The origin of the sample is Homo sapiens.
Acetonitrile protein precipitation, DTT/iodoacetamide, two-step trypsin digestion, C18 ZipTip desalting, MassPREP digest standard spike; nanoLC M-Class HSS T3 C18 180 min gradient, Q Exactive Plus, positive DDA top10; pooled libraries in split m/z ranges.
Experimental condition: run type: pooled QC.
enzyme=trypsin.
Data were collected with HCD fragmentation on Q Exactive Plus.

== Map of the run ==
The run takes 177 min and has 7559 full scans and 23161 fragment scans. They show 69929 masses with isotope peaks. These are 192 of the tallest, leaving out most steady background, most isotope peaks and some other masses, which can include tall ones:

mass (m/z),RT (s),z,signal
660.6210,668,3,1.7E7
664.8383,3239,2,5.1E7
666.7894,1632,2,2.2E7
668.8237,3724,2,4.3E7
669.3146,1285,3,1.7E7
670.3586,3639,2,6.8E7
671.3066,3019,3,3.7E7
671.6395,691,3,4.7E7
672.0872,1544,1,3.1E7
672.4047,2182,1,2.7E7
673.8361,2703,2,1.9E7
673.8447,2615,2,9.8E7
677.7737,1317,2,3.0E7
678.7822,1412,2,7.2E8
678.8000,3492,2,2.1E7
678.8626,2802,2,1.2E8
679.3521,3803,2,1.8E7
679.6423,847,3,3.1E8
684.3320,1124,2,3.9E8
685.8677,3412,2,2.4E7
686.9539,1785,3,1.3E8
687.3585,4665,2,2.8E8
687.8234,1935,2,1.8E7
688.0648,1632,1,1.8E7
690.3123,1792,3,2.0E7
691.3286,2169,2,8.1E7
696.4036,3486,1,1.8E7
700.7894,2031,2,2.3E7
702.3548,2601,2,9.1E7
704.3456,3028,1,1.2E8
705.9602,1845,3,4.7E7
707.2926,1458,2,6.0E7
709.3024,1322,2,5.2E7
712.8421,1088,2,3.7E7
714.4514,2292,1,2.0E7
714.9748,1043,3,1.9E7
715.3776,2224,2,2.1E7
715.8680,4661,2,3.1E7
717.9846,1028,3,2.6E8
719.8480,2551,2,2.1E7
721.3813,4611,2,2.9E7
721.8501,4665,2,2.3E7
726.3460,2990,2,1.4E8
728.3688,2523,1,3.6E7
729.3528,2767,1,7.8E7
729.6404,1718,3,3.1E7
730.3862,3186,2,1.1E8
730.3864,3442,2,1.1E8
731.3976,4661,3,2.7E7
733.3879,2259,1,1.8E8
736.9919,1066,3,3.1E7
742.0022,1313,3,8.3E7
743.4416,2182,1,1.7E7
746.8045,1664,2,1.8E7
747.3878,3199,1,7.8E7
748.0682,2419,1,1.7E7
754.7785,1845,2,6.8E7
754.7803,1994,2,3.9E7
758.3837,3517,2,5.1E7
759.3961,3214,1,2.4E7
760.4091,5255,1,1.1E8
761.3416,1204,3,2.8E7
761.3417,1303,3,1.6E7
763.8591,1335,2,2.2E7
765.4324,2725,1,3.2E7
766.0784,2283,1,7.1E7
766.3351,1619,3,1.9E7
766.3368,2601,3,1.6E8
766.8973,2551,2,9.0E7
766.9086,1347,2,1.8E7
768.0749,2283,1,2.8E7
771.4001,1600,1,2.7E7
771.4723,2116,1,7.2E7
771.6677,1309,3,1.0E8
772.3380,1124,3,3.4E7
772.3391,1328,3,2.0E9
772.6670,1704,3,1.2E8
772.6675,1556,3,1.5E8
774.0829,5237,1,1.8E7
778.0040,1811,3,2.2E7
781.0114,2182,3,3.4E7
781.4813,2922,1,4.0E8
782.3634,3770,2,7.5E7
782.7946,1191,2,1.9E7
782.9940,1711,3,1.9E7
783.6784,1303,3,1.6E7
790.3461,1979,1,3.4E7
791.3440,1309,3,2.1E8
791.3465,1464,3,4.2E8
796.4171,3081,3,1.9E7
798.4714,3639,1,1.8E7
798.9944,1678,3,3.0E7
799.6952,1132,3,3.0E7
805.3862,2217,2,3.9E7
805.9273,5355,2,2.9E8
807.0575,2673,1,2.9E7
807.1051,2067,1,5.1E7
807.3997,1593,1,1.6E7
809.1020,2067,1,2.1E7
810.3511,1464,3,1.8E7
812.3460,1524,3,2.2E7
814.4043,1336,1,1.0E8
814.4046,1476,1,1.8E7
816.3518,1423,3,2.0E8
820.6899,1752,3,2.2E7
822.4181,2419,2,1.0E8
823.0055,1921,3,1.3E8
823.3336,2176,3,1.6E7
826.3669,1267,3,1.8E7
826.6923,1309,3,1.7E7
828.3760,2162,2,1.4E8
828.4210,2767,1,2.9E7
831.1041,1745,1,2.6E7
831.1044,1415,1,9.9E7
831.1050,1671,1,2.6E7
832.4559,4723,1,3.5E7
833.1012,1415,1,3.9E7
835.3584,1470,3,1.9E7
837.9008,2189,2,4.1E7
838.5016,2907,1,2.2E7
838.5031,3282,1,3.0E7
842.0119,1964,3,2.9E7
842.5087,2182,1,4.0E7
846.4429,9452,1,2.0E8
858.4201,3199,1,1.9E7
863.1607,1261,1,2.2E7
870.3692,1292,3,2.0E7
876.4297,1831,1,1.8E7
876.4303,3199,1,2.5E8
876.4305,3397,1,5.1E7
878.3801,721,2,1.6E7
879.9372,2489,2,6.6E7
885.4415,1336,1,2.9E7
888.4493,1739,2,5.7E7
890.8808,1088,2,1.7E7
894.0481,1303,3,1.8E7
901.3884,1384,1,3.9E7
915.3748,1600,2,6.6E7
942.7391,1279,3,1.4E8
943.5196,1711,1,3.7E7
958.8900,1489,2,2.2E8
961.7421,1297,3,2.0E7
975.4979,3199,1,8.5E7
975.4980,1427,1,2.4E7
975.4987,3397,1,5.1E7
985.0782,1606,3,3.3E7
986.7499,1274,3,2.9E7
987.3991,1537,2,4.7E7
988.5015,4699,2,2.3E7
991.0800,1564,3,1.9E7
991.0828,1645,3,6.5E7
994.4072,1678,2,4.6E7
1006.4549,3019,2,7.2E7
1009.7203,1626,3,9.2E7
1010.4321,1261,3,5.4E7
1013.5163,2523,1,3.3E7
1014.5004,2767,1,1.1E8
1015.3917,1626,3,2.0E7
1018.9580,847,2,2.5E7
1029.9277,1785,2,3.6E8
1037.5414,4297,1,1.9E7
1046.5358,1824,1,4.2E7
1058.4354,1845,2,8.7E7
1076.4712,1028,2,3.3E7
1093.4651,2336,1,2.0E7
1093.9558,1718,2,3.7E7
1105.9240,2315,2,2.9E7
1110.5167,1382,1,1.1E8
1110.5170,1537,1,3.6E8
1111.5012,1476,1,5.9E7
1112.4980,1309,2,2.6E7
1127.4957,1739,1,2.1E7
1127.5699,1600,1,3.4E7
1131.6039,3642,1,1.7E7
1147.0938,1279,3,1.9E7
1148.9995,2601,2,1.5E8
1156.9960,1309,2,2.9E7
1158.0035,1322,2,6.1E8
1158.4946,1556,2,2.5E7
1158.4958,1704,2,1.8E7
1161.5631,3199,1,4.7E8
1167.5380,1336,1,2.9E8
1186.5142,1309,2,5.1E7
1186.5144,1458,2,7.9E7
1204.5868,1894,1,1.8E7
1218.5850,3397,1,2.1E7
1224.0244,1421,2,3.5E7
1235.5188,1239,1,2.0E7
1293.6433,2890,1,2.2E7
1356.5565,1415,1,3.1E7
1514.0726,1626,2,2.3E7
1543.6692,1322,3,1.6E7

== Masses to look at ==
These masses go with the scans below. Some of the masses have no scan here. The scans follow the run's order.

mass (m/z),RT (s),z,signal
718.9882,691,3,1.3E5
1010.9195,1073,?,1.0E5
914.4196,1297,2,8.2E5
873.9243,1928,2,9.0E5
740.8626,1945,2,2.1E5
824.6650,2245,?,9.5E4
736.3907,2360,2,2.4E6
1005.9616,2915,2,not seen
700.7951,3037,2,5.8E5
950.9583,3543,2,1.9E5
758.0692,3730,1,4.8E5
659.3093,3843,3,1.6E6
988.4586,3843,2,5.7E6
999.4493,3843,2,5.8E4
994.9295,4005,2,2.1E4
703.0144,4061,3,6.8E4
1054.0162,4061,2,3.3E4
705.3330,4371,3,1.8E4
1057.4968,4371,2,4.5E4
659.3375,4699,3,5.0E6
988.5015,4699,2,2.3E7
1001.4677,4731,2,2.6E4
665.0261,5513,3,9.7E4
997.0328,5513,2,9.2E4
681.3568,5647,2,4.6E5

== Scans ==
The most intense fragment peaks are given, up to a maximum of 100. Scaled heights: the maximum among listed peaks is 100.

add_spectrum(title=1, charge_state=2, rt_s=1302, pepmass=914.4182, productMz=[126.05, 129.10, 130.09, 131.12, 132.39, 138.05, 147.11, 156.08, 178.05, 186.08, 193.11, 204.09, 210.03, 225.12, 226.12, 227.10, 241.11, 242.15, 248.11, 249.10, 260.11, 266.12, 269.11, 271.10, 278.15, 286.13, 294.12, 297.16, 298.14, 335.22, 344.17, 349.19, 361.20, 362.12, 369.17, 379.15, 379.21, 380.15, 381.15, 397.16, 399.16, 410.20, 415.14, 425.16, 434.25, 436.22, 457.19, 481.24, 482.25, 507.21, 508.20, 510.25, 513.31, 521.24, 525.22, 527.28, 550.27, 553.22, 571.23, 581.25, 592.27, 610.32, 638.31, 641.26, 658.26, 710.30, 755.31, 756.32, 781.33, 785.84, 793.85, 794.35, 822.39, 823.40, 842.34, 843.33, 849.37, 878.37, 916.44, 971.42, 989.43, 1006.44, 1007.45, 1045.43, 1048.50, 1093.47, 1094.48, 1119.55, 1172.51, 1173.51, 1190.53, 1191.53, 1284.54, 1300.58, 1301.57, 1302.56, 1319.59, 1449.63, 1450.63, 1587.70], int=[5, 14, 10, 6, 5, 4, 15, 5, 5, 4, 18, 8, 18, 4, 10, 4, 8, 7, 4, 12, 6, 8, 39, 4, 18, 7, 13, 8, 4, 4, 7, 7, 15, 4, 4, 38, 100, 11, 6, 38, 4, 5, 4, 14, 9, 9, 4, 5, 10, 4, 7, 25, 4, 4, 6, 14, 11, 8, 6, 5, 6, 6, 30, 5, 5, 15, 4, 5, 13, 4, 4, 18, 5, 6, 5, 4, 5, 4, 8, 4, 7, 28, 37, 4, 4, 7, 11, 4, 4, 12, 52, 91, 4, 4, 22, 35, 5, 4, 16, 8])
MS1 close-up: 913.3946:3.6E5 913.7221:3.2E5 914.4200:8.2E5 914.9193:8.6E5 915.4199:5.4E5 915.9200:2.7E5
Explained peaks: 379.21 = b3; 1190.53 = y11; 397.16 = internal QHM; 1302.56 = y12-NH3+i; 638.31 = b5; 1006.44 = y9; 510.25 = b4; 1301.57 = y12-NH3; 278.15 = y2; 361.20 = b3-H2O; 147.11 = y1; 710.30 = y6; 129.10 = y1-H2O; 781.33 = y7; 1173.51 = y11-NH3; 550.27 = y5; 482.25 = a4; 130.09 = y1-NH3; 436.22 = y4; 297.16 = internal PQA; 349.19 = y3; 1093.47 = y10; 242.15 = b2; 989.43 = y9-NH3; 571.23 = internal PQAC[+57.0215]N; 610.32 = a5; 525.22 = internal QHMQ; 410.20 = internal QPSP; 849.37 = y15-NH3^2; 822.39 = b7; 481.24 = internal PSPQA; 658.26 = internal PQAC[+57.0215]NS; 1449.63 = y13; 1300.58 = y12-H2O; 225.12 = b2-NH3; 1172.51 = y11-H2O; 457.19 = internal PQAC[+57.0215]; 793.85 = y14^2
Best candidate: IQHMQPSPQAC[+57.0215]NSAMK - 99%

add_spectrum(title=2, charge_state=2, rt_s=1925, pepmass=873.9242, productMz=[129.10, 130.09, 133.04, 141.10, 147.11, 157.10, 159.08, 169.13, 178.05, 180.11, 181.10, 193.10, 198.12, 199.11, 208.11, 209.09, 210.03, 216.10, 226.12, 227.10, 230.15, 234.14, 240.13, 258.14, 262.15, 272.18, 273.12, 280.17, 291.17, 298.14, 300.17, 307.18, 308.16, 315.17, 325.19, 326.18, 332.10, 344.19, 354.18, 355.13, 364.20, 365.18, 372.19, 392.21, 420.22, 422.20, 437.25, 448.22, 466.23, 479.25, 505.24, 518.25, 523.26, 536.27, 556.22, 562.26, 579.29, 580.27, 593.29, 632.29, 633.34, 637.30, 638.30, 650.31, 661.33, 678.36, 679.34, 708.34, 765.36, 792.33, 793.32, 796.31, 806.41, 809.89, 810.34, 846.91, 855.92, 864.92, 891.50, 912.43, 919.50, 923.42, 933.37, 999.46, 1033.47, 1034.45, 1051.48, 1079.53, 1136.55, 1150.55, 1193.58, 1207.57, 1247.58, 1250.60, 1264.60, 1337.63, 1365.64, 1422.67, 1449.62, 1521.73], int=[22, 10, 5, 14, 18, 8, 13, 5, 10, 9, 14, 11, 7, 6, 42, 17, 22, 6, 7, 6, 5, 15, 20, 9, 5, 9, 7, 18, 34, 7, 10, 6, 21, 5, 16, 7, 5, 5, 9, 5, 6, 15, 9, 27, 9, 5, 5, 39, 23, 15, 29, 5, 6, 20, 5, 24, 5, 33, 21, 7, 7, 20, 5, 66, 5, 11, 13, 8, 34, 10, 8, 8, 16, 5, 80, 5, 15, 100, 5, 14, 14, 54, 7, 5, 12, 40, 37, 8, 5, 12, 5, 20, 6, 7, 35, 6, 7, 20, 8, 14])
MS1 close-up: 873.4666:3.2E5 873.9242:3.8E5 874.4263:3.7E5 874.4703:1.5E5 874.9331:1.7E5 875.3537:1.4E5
Explained peaks: 864.92 = prec-H2O^2; 810.34 = y9; 650.31 = y8; 923.42 = y10; 208.11 = b2-H2O; 1034.45 = y11-NH3; 1051.48 = y11; 1264.60 = y14; 291.17 = y3; 580.27 = b7-NH3; 392.21 = y4; 466.23 = b5-NH3; 129.10 = y1-H2O; 593.29 = y7; 308.16 = b3-NH3; 1422.67 = y16; 536.27 = y6; 240.13 = internal VGT-H2O; 1207.57 = y13; 147.11 = y1; 209.09 = b2-NH3; 806.41 = b9-H2O; 325.19 = b3; 479.25 = y5; 234.14 = y2; 365.18 = b4-NH3; 919.50 = b10-H2O; 1521.73 = y17; 159.08 = internal GT; 679.34 = b8-NH3; 1150.55 = y12; 1033.47 = y11-H2O; 678.36 = b8-H2O; 130.09 = y1-NH3; 792.33 = y9-H2O; 258.14 = internal VGT; 157.10 = internal VG; 793.32 = y9-NH3; 1079.53 = b11-H2O; 273.12 = internal GTGG; 198.12 = a2; 1365.64 = y15; 1250.60 = b14-H2O; 632.29 = y8-H2O; 226.12 = b2; 364.20 = b4-H2O; 216.10 = internal GTG; 307.18 = b3-H2O; 1337.63 = b15-H2O; 1247.58 = y14-NH3; 579.29 = b7-H2O; 332.10 = internal C[+57.0215]GGG; 1193.58 = b13-H2O; 315.17 = internal VGTG; 1136.55 = b12-H2O; 809.89 = y18^2; 133.04 = Imm-C(cam)
Best candidate: QPVGTGGVQLC[+57.0215]GGGSTGSK - 99%

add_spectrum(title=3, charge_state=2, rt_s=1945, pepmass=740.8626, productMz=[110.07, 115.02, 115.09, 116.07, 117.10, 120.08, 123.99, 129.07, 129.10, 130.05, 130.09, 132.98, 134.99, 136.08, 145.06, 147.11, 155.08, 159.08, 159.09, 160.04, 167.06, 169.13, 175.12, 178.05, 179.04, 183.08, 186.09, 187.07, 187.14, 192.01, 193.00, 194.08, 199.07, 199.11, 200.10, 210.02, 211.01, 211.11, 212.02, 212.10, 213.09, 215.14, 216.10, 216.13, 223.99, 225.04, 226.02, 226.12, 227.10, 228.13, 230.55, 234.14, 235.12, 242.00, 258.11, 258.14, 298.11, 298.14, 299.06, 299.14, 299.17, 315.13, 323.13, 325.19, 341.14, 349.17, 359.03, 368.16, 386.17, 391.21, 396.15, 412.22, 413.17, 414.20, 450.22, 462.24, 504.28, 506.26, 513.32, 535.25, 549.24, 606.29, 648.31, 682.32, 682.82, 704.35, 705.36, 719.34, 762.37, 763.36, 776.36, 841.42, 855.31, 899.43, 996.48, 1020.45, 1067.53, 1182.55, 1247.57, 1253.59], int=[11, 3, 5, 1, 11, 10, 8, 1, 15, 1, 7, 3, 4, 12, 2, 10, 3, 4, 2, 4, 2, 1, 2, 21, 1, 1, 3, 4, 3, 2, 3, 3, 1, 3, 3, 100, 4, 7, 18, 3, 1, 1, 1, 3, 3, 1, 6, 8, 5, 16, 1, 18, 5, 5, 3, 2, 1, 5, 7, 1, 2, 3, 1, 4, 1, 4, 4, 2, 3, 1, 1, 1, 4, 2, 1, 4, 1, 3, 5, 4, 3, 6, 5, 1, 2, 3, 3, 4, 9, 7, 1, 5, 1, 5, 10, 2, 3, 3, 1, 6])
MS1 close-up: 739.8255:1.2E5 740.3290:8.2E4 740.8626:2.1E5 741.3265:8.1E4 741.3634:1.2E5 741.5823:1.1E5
Explained peaks: 234.14 = y2; 228.13 = b2; 129.10 = y1-H2O; 110.07 = Imm-H; 996.48 = y9; 147.11 = y1; 762.37 = y7; 211.11 = b2-NH3; 130.09 = y1-NH3; 606.29 = y5; 1253.59 = y12; 899.43 = y8; 349.17 = y3; 462.24 = internal PHGVA; 535.25 = y4; 719.34 = b7; 705.36 = y6; 315.13 = internal QAD; 1067.53 = y10; 216.13 = y2-H2O; 258.11 = internal ADA; 386.17 = internal QADA; 1182.55 = y11; 682.82 = y13-NH3^2; 299.17 = b3; 159.09 = Imm-W; 414.20 = b4; 450.22 = y8^2; 682.32 = y13-H2O^2; 1247.57 = b12; 391.21 = internal PHGV; 776.36 = b8
Best candidate: VQADAPHGVAWDSK - 99%

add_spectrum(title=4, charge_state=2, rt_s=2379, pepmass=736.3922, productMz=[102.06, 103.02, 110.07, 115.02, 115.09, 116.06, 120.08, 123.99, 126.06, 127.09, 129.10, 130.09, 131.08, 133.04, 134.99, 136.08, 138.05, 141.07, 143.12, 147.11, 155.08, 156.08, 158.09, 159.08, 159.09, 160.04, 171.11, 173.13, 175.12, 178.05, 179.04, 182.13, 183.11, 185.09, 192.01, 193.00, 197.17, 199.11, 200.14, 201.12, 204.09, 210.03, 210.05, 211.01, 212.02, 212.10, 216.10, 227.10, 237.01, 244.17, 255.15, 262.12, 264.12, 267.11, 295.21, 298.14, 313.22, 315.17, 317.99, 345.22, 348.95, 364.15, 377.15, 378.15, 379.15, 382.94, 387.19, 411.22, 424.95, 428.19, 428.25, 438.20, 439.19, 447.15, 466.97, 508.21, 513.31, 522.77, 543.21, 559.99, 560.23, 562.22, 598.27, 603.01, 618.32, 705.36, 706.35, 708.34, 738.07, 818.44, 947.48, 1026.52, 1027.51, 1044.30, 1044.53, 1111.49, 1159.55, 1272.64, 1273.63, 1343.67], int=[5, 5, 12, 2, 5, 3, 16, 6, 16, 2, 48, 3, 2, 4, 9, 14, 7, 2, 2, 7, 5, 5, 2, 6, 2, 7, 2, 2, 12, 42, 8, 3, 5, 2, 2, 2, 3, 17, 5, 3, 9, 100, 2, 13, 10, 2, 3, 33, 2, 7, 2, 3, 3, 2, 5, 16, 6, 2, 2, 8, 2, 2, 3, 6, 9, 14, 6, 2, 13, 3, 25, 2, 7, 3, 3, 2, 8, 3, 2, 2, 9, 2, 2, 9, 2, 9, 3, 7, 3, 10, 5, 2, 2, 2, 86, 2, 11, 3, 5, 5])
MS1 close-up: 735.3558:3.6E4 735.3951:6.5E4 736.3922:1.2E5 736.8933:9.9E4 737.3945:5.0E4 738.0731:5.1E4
Explained peaks: 1044.53 = y10; 428.25 = b4; 175.12 = y1; 1159.55 = y11; 818.44 = y8; 705.36 = y7; 345.22 = y3; 313.22 = b3; 1343.67 = y13; 295.21 = b3-H2O; 200.14 = b2; 947.48 = y9; 183.11 = b2-NH3; 102.06 = Imm-E; 522.77 = y10^2; 1272.64 = y12; 182.13 = b2-H2O; 1027.51 = y10-NH3; 411.22 = b4-NH3; 158.09 = y1-NH3; 1026.52 = y10-H2O; 618.32 = y6
Best candidate: KALDPEISSGEGLR - 99%

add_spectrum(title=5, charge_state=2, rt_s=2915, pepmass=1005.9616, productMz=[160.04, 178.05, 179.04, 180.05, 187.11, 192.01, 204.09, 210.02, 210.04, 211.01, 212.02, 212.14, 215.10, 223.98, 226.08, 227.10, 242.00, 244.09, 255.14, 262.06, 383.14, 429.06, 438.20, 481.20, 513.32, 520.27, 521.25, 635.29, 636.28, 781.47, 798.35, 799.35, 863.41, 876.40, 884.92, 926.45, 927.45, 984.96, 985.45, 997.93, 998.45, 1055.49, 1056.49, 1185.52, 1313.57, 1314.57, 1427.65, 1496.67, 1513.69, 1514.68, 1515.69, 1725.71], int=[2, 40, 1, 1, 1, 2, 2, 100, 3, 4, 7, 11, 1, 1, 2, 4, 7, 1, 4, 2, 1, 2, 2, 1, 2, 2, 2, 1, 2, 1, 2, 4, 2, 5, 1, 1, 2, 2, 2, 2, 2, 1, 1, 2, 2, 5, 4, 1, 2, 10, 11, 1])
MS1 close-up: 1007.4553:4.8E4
Explained peaks: 1515.69 = y13+i; 1514.68 = y13; 1314.57 = y11; 1427.65 = y12; 799.35 = y7; 521.25 = y5; 927.45 = y8; 1185.52 = y10; 226.08 = b2-H2O; 636.28 = y6; 1056.49 = y9; 1496.67 = y13-H2O; 244.09 = b2
Best candidate: [+42.0106]-SNPRSLEEEKYDMSGAR - 90%

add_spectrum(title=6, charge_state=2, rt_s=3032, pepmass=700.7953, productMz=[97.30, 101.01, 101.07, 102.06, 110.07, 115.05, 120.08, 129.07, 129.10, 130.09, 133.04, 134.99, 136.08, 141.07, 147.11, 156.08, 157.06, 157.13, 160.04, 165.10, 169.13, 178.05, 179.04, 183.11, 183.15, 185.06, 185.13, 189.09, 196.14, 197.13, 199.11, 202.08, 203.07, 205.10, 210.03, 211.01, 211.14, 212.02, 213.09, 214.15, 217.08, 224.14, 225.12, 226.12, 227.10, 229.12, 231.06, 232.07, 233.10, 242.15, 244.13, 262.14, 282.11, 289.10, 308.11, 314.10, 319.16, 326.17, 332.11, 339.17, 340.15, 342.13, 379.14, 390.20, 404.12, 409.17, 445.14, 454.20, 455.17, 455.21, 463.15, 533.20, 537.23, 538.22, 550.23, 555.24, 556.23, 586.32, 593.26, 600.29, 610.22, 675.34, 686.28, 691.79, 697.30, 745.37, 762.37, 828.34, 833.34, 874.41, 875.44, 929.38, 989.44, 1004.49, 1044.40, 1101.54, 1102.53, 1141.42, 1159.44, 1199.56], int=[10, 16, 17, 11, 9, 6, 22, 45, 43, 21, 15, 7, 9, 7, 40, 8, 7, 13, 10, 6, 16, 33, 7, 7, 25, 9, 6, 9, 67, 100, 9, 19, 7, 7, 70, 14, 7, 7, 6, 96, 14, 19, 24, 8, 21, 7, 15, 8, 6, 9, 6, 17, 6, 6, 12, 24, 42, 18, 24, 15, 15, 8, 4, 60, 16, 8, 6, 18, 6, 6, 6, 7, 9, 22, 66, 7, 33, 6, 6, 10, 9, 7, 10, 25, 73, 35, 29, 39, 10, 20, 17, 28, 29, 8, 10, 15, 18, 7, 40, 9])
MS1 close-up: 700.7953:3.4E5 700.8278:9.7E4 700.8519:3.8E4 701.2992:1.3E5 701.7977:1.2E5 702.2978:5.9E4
Explained peaks: 214.15 = a2; 697.30 = y6; 550.23 = y5; 390.20 = y4; 129.07 = internal AG; 129.10 = y1-H2O; 319.16 = y3; 147.11 = y1; 1159.44 = y10; 828.34 = y7; 556.23 = b5-NH3; 929.38 = y8; 691.79 = prec-H2O^2; 225.12 = b2-NH3; 332.11 = internal DDT; 314.10 = internal DDT-H2O; 120.08 = Imm-F; 130.09 = y1-NH3; 224.14 = b2-H2O; 454.20 = b4-H2O; 262.14 = y2; 101.07 = a1; 404.12 = internal C[+57.0215]AGD; 133.04 = Imm-C(cam); 339.17 = b3-H2O; 340.15 = b3-NH3; 231.06 = internal DD; 217.08 = internal DT; 308.11 = internal FC[+57.0215]; 833.34 = b7-H2O; 686.28 = b6-H2O; 242.15 = b2; 189.09 = internal DT-CO; 232.07 = internal C[+57.0215]A; 533.20 = y5-NH3; 203.07 = internal DD-CO; 205.10 = internal TM-CO; 229.12 = internal ID; 555.24 = b5-H2O; 1141.42 = y10-H2O; 455.17 = b4-NH3; 289.10 = internal C[+57.0215]AG; 463.15 = internal DDTM; 244.13 = y2-H2O; 233.10 = internal TM; 379.14 = internal FC[+57.0215]A
Best candidate: QIDDTMFC[+57.0215]AGDK - 99%

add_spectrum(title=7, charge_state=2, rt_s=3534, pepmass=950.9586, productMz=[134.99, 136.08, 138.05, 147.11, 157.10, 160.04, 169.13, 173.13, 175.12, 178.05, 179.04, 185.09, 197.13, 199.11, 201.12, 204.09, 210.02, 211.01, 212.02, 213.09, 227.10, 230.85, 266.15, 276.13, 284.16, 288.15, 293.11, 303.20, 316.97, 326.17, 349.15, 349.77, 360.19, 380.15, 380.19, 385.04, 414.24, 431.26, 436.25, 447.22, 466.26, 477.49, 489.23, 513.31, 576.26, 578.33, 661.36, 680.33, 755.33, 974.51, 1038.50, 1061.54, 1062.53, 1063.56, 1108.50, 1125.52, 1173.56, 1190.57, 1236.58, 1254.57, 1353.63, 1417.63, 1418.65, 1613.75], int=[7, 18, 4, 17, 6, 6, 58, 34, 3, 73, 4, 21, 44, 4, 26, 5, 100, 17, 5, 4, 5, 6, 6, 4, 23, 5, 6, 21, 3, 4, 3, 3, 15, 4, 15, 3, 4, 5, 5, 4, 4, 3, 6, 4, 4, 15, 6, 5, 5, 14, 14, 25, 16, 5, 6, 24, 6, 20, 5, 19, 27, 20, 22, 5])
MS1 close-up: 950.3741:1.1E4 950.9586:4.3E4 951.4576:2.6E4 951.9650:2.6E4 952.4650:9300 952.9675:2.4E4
Explained peaks: 173.13 = a2; 1353.63 = y12-CH4SO; 201.12 = b2; 1125.52 = y10; 284.16 = internal SPV; 303.20 = y3; 1417.63 = y12; 1190.57 = y11-CH4SO; 1254.57 = y11; 136.08 = Imm-Y; 147.11 = y1; 360.19 = internal PVY; 578.33 = y5; 1038.50 = y9; 661.36 = y6-CH4SO; 266.15 = internal SPV-H2O; 489.23 = internal PVYE; 1108.50 = y10-NH3; 288.15 = b3; 1236.58 = y11-H2O; 431.26 = y4; 1613.75 = y14; 576.26 = internal PVYES; 414.24 = y4-NH3; 466.26 = b5-H2O; 447.22 = internal SPVY
Best candidate: SLSPVYESGQQM[+15.9949]FQGVK - 99%

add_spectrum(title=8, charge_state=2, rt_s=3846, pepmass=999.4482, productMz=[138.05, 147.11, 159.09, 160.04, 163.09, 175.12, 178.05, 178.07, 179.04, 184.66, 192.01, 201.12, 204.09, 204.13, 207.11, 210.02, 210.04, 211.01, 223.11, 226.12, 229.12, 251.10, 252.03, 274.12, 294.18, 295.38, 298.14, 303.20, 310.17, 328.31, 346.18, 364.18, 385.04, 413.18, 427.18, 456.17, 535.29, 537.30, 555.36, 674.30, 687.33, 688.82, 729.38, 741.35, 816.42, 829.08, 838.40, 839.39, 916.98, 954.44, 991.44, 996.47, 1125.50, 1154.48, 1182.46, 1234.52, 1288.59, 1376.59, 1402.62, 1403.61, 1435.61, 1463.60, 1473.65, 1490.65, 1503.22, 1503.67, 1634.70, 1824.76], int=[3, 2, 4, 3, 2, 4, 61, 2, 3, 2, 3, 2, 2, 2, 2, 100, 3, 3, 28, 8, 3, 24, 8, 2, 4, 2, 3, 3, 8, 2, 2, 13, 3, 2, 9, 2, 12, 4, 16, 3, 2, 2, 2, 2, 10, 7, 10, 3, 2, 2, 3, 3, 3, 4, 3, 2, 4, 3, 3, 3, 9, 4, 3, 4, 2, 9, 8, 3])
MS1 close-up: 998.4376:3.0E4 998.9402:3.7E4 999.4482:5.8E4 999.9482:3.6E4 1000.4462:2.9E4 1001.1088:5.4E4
Explained peaks: 223.11 = a2; 251.10 = b2; 364.18 = b3; 535.29 = y4; 816.42 = y7; 1503.67 = y13; 1435.61 = a13; 310.17 = y2; 1634.70 = y14; 1154.48 = a10; 1463.60 = b13; 1182.46 = b10; 1402.62 = y12; 147.11 = y1; 346.18 = b3-H2O
Best candidate: SYLMTNYESAPPSPQYK with a sodium ion in place of a proton (+21.982 Da) (unlocalised) - 90%

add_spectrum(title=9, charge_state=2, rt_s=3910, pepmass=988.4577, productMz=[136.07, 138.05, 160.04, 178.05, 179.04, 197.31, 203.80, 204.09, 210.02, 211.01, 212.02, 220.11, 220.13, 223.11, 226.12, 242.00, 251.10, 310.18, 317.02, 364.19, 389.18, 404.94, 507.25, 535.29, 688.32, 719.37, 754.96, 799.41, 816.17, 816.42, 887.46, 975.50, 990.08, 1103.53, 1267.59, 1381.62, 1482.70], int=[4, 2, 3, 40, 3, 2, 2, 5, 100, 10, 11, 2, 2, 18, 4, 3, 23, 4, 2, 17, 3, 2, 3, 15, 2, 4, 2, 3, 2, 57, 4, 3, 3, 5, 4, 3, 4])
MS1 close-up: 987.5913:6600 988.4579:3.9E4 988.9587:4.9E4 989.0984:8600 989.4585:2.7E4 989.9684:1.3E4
Compared with scan 8, this peptide measures about 21.98 Da lighter. Shared peaks include that scan's b2, b3, y2, y4 and y7.
Explained peaks: 816.42 = y7; 251.10 = b2; 223.11 = a2; 364.19 = b3; 535.29 = y4; 1103.53 = y10; 887.46 = y8; 136.07 = Imm-Y; 719.37 = y6; 226.12 = internal PQ; 310.18 = y2; 507.25 = internal PPSPQ; 389.18 = internal PQY
Best candidate: SYLMTNYESAPPSPQYK - 99%

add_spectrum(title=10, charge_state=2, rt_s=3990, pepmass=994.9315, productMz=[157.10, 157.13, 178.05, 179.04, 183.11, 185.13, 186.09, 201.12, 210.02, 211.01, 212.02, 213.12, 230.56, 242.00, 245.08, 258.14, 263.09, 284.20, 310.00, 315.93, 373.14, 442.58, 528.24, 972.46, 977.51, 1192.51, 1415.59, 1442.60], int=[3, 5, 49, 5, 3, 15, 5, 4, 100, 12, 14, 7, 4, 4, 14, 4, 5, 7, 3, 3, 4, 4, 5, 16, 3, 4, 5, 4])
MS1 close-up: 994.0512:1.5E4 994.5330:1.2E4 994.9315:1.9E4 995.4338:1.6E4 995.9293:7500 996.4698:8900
Explained peaks: 972.46 = b8; 185.13 = b2; 245.08 = y2-H2O; 284.20 = b3; 263.09 = y2; 157.13 = a2; 1442.60 = b12; 373.14 = y3-H2O
Best candidate: ALVLDC[+57.0215]HYPEDEVGQED - 90%

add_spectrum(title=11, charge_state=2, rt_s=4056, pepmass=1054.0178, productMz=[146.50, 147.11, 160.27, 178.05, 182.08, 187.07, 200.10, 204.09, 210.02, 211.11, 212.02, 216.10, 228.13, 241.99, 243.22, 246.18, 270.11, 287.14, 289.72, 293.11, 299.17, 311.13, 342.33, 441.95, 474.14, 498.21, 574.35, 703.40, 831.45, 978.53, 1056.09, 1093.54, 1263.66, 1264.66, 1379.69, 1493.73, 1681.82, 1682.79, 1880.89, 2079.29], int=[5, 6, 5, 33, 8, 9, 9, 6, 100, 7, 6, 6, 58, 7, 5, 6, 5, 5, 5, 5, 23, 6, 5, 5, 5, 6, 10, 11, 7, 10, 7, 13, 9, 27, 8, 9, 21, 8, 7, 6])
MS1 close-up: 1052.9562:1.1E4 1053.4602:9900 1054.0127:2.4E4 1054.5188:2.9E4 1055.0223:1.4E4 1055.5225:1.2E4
Explained peaks: 228.13 = b2; 299.17 = b3; 1093.54 = y9; 703.40 = y6; 978.53 = y8; 574.35 = y5; 1263.66 = y11; 211.11 = b2-NH3; 831.45 = y7; 147.11 = y1; 246.18 = y2
Best candidate: VQAQSTNDGLDFQESQLVK - 99%

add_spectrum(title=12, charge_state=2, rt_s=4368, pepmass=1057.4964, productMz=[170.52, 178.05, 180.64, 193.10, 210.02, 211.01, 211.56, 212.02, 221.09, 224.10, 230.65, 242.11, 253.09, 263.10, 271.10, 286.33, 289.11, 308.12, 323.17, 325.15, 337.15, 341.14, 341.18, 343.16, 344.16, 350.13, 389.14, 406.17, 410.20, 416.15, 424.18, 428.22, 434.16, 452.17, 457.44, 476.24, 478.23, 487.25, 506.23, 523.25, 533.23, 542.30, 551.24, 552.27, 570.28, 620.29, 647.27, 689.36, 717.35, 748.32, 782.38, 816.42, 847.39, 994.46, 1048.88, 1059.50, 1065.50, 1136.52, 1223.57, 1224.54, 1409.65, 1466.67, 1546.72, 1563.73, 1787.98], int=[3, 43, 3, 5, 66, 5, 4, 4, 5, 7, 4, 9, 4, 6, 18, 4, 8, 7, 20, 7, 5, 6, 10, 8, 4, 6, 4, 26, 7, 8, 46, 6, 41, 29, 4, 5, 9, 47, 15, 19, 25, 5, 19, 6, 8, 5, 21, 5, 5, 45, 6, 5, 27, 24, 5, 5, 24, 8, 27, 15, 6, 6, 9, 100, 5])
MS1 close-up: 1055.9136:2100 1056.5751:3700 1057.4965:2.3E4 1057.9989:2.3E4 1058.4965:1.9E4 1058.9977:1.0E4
Explained peaks: 1563.73 = y15; 487.25 = y4; 424.18 = a5; 748.32 = y6; 434.16 = b5-H2O; 452.17 = b5; 847.39 = y7; 1223.57 = y11; 533.23 = b6-H2O; 1065.50 = y9; 994.46 = y8; 647.27 = y5; 523.25 = a6; 551.24 = b6; 271.10 = b4-H2O; 341.18 = internal VPGS; 1546.72 = y15-NH3; 242.11 = internal PGS; 1136.52 = y10; 289.11 = b4; 224.10 = internal PGS-H2O; 308.12 = internal SGY; 341.14 = internal PNE; 1409.65 = y13; 782.38 = y15^2; 1466.67 = y14; 193.10 = internal GY-CO; 221.09 = internal GY
Best candidate: SGSGYVPGSVSAAFVTC[+57.0215]PNEK - 99%

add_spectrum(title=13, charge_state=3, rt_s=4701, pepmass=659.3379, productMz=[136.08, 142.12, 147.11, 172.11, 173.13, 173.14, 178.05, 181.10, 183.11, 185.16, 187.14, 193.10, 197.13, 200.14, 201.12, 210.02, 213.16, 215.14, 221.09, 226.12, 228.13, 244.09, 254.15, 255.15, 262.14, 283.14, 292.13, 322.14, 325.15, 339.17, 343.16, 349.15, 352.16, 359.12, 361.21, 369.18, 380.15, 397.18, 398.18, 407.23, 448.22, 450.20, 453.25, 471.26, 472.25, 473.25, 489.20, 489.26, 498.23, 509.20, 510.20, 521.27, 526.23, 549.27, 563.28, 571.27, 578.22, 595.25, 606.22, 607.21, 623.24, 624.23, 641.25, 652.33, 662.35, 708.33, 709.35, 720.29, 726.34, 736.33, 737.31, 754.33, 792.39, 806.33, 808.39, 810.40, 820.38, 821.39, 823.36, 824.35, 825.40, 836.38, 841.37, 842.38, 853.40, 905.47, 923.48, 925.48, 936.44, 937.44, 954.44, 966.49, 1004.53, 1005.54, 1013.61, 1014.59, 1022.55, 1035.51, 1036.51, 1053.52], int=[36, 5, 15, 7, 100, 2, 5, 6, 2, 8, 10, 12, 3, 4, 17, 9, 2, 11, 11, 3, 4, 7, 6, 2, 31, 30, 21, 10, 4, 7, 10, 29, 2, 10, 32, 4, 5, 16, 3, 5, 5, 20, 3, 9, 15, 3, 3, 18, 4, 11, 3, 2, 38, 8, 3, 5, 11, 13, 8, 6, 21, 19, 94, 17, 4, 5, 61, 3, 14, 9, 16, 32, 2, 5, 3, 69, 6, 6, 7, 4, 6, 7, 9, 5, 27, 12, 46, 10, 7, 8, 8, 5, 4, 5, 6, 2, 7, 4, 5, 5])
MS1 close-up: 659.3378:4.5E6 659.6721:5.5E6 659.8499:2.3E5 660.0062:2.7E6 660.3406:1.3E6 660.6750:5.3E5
Explained peaks: 173.13 = a2; 641.25 = internal PGQNED; 810.40 = y7; 709.35 = y6; 923.48 = y8; 526.23 = internal PGQNE; 136.08 = Imm-Y; 361.21 = y3; 262.14 = y2; 283.14 = internal PGQ; 349.15 = internal GYQ; 292.13 = internal YQ; 450.20 = internal TGYQ; 489.26 = y4; 652.33 = y5; 201.12 = b2; 397.18 = internal PGQN; 147.11 = y1; 726.34 = b7; 193.10 = internal GY-CO; 905.47 = y8-H2O; 221.09 = internal GY; 215.14 = internal LT; 343.16 = internal QVD; 322.14 = internal TGY; 187.14 = internal LT-CO; 359.12 = internal NED; 471.26 = y4-H2O; 841.37 = b8; 954.44 = b9; 937.44 = b9-H2O+i; 185.16 = internal LV-CO; 1022.55 = y9; 936.44 = b9-H2O; 823.36 = b8-H2O; 244.09 = internal NE; 1005.54 = y9-H2O+i; 708.33 = b7-H2O; 1036.51 = b10-H2O+i; 448.22 = internal GYQV; 1053.52 = b10; 1004.53 = y9-H2O; 1035.51 = b10-H2O; 200.14 = internal QV-CO; 228.13 = internal QV; 197.13 = internal LT-H2O; 213.16 = internal LV; 183.11 = b2-H2O; 792.39 = y7-H2O
Best candidate: SLPGQNEDLVLTGYQVDK - 99%

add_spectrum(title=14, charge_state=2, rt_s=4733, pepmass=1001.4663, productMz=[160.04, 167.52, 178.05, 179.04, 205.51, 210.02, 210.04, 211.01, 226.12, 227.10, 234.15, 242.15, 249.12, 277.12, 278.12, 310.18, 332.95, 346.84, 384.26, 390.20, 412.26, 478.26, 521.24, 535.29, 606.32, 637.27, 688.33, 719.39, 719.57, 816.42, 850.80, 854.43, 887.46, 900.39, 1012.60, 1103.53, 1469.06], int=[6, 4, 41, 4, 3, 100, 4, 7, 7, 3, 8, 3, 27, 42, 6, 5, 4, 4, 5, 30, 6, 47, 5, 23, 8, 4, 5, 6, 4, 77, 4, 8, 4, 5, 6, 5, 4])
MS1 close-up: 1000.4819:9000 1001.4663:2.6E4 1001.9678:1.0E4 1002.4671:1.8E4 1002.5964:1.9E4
Compared with scan 9, this peptide measures about 26.02 Da heavier. Shared peaks include scan 9's y2, y4, y7, y8 and y10. Shifted by that mass: scan 9's b2 to 277.12, b3 to 390.20.
Explained peaks: 816.42 = y7; 277.12 = b2; 390.20 = b3; 249.12 = a2; 535.29 = y4; 226.12 = internal PQ; 1103.53 = y10; 310.18 = y2; 521.24 = b4; 887.46 = y8
Best candidate: [+26.0157]-SYLMTNYESAPPSPQYK - 85%

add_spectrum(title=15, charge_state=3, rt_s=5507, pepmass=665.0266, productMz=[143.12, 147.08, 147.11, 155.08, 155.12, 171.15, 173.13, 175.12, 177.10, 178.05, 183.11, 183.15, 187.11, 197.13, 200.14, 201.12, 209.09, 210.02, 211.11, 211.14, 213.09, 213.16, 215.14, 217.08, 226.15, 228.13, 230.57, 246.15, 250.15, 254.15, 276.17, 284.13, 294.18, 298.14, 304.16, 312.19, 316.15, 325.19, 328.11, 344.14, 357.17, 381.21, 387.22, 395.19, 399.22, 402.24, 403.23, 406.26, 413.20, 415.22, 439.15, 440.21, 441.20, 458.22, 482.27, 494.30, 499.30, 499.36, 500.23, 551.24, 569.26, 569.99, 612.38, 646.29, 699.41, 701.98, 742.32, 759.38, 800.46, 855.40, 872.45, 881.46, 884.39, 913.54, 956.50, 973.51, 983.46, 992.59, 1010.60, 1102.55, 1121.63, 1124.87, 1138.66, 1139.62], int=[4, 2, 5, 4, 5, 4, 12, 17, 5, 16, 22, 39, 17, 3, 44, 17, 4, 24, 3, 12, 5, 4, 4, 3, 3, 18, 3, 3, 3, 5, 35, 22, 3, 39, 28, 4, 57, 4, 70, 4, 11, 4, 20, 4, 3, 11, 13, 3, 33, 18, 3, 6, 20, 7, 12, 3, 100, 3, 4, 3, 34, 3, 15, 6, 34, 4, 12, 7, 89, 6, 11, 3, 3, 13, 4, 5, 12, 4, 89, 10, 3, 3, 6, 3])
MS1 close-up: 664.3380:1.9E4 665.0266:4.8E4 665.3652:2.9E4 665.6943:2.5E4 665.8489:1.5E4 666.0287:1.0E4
Explained peaks: 499.30 = y5; 800.46 = y8; 1010.60 = y10; 328.11 = internal PDD; 316.15 = b3; 183.15 = internal PI-CO; 298.14 = b3-H2O; 699.41 = y7; 569.26 = internal PDDIQ; 413.20 = internal TDVP; 183.11 = b2-H2O; 441.20 = internal PDDI; 387.22 = a4; 228.13 = internal GVA; 415.22 = b4; 175.12 = y1; 201.12 = b2; 612.38 = y6; 913.54 = y9; 482.27 = y5-NH3; 173.13 = a2; 983.46 = b9; 211.14 = internal PI; 742.32 = b7; 357.17 = internal DIQ; 402.24 = y4; 1138.66 = y11; 855.40 = b8; 213.09 = internal PD; 254.15 = internal PGV; 325.19 = internal PGVA; 215.14 = internal IT; 155.08 = internal PG; 992.59 = y10-H2O; 312.19 = internal PIT; 344.14 = internal DDI; 399.22 = internal PITS; 217.08 = internal TD; 197.13 = internal VP; 246.15 = y2; 250.15 = y5^2; 1121.63 = y11-NH3; 294.18 = internal PIT-H2O
Best candidate: VTDVPDDIQPITSLPGVAR - 99%

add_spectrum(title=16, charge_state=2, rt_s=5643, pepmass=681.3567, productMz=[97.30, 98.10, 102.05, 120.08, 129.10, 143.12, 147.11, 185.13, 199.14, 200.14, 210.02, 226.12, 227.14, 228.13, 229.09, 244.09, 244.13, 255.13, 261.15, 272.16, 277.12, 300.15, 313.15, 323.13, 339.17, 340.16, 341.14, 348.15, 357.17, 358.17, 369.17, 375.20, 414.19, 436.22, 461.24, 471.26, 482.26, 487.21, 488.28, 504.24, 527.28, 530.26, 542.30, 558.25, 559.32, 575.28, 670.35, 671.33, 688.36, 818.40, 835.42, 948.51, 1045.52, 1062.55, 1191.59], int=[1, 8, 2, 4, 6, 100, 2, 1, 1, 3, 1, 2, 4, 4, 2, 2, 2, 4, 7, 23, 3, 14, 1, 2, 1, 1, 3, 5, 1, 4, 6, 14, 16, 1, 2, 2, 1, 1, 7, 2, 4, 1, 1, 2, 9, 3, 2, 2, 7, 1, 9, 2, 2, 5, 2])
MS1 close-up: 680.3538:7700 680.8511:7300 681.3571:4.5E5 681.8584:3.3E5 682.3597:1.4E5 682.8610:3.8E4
Explained peaks: 143.12 = a1; 272.16 = a2; 414.19 = b3; 375.20 = y3; 300.15 = b2; 559.32 = y5; 835.42 = y7; 688.36 = y6; 261.15 = y2; 488.28 = y4; 129.10 = y1-H2O; 348.15 = internal FEA; 1062.55 = y9; 358.17 = y3-NH3; 228.13 = internal NL; 120.08 = Imm-F; 527.28 = b4; 277.12 = internal FE; 200.14 = internal NL-CO; 948.51 = y8; 244.13 = y2-NH3; 1191.59 = y10; 147.11 = y1; 244.09 = internal EN; 504.24 = internal ENLF; 461.24 = internal LFEA; 671.33 = y6-NH3; 1045.52 = y9-NH3; 670.35 = y6-H2O; 102.05 = Imm-E; 229.09 = internal NN; 357.17 = internal ENL; 542.30 = y5-NH3; 818.40 = y7-NH3; 185.13 = internal AL; 339.17 = internal ENL-H2O
Best candidate: [+57.0215]-LENLFEALNNK - 90%

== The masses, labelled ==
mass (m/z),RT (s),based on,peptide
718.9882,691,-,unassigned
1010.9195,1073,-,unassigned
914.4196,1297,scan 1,IQHMQPSPQAC[+57.0215]NSAMK
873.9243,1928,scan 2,QPVGTGGVQLC[+57.0215]GGGSTGSK
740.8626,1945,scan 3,VQADAPHGVAWDSK
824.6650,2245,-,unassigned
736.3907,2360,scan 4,KALDPEISSGEGLR
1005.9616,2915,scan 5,[+42.0106]-SNPRSLEEEKYDMSGAR
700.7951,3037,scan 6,QIDDTMFC[+57.0215]AGDK
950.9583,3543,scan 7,SLSPVYESGQQM[+15.9949]FQGVK
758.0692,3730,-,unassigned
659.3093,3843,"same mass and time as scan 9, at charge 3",SYLMTNYESAPPSPQYK
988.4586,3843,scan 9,SYLMTNYESAPPSPQYK
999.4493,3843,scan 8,"SYLMTNYESAPPSPQYK and a sodium ion in place of a proton (+21.982 Da), position not fixed by the fragments"
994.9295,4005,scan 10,ALVLDC[+57.0215]HYPEDEVGQED
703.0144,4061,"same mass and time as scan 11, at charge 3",VQAQSTNDGLDFQESQLVK
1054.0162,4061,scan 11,VQAQSTNDGLDFQESQLVK
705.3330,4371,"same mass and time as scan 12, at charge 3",SGSGYVPGSVSAAFVTC[+57.0215]PNEK
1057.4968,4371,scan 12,SGSGYVPGSVSAAFVTC[+57.0215]PNEK
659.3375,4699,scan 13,SLPGQNEDLVLTGYQVDK
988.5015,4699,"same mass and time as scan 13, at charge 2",SLPGQNEDLVLTGYQVDK
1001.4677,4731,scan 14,[+26.0157]-SYLMTNYESAPPSPQYK
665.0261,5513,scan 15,VTDVPDDIQPITSLPGVAR
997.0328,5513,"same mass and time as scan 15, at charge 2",VTDVPDDIQPITSLPGVAR
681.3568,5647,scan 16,[+57.0215]-LENLFEALNNK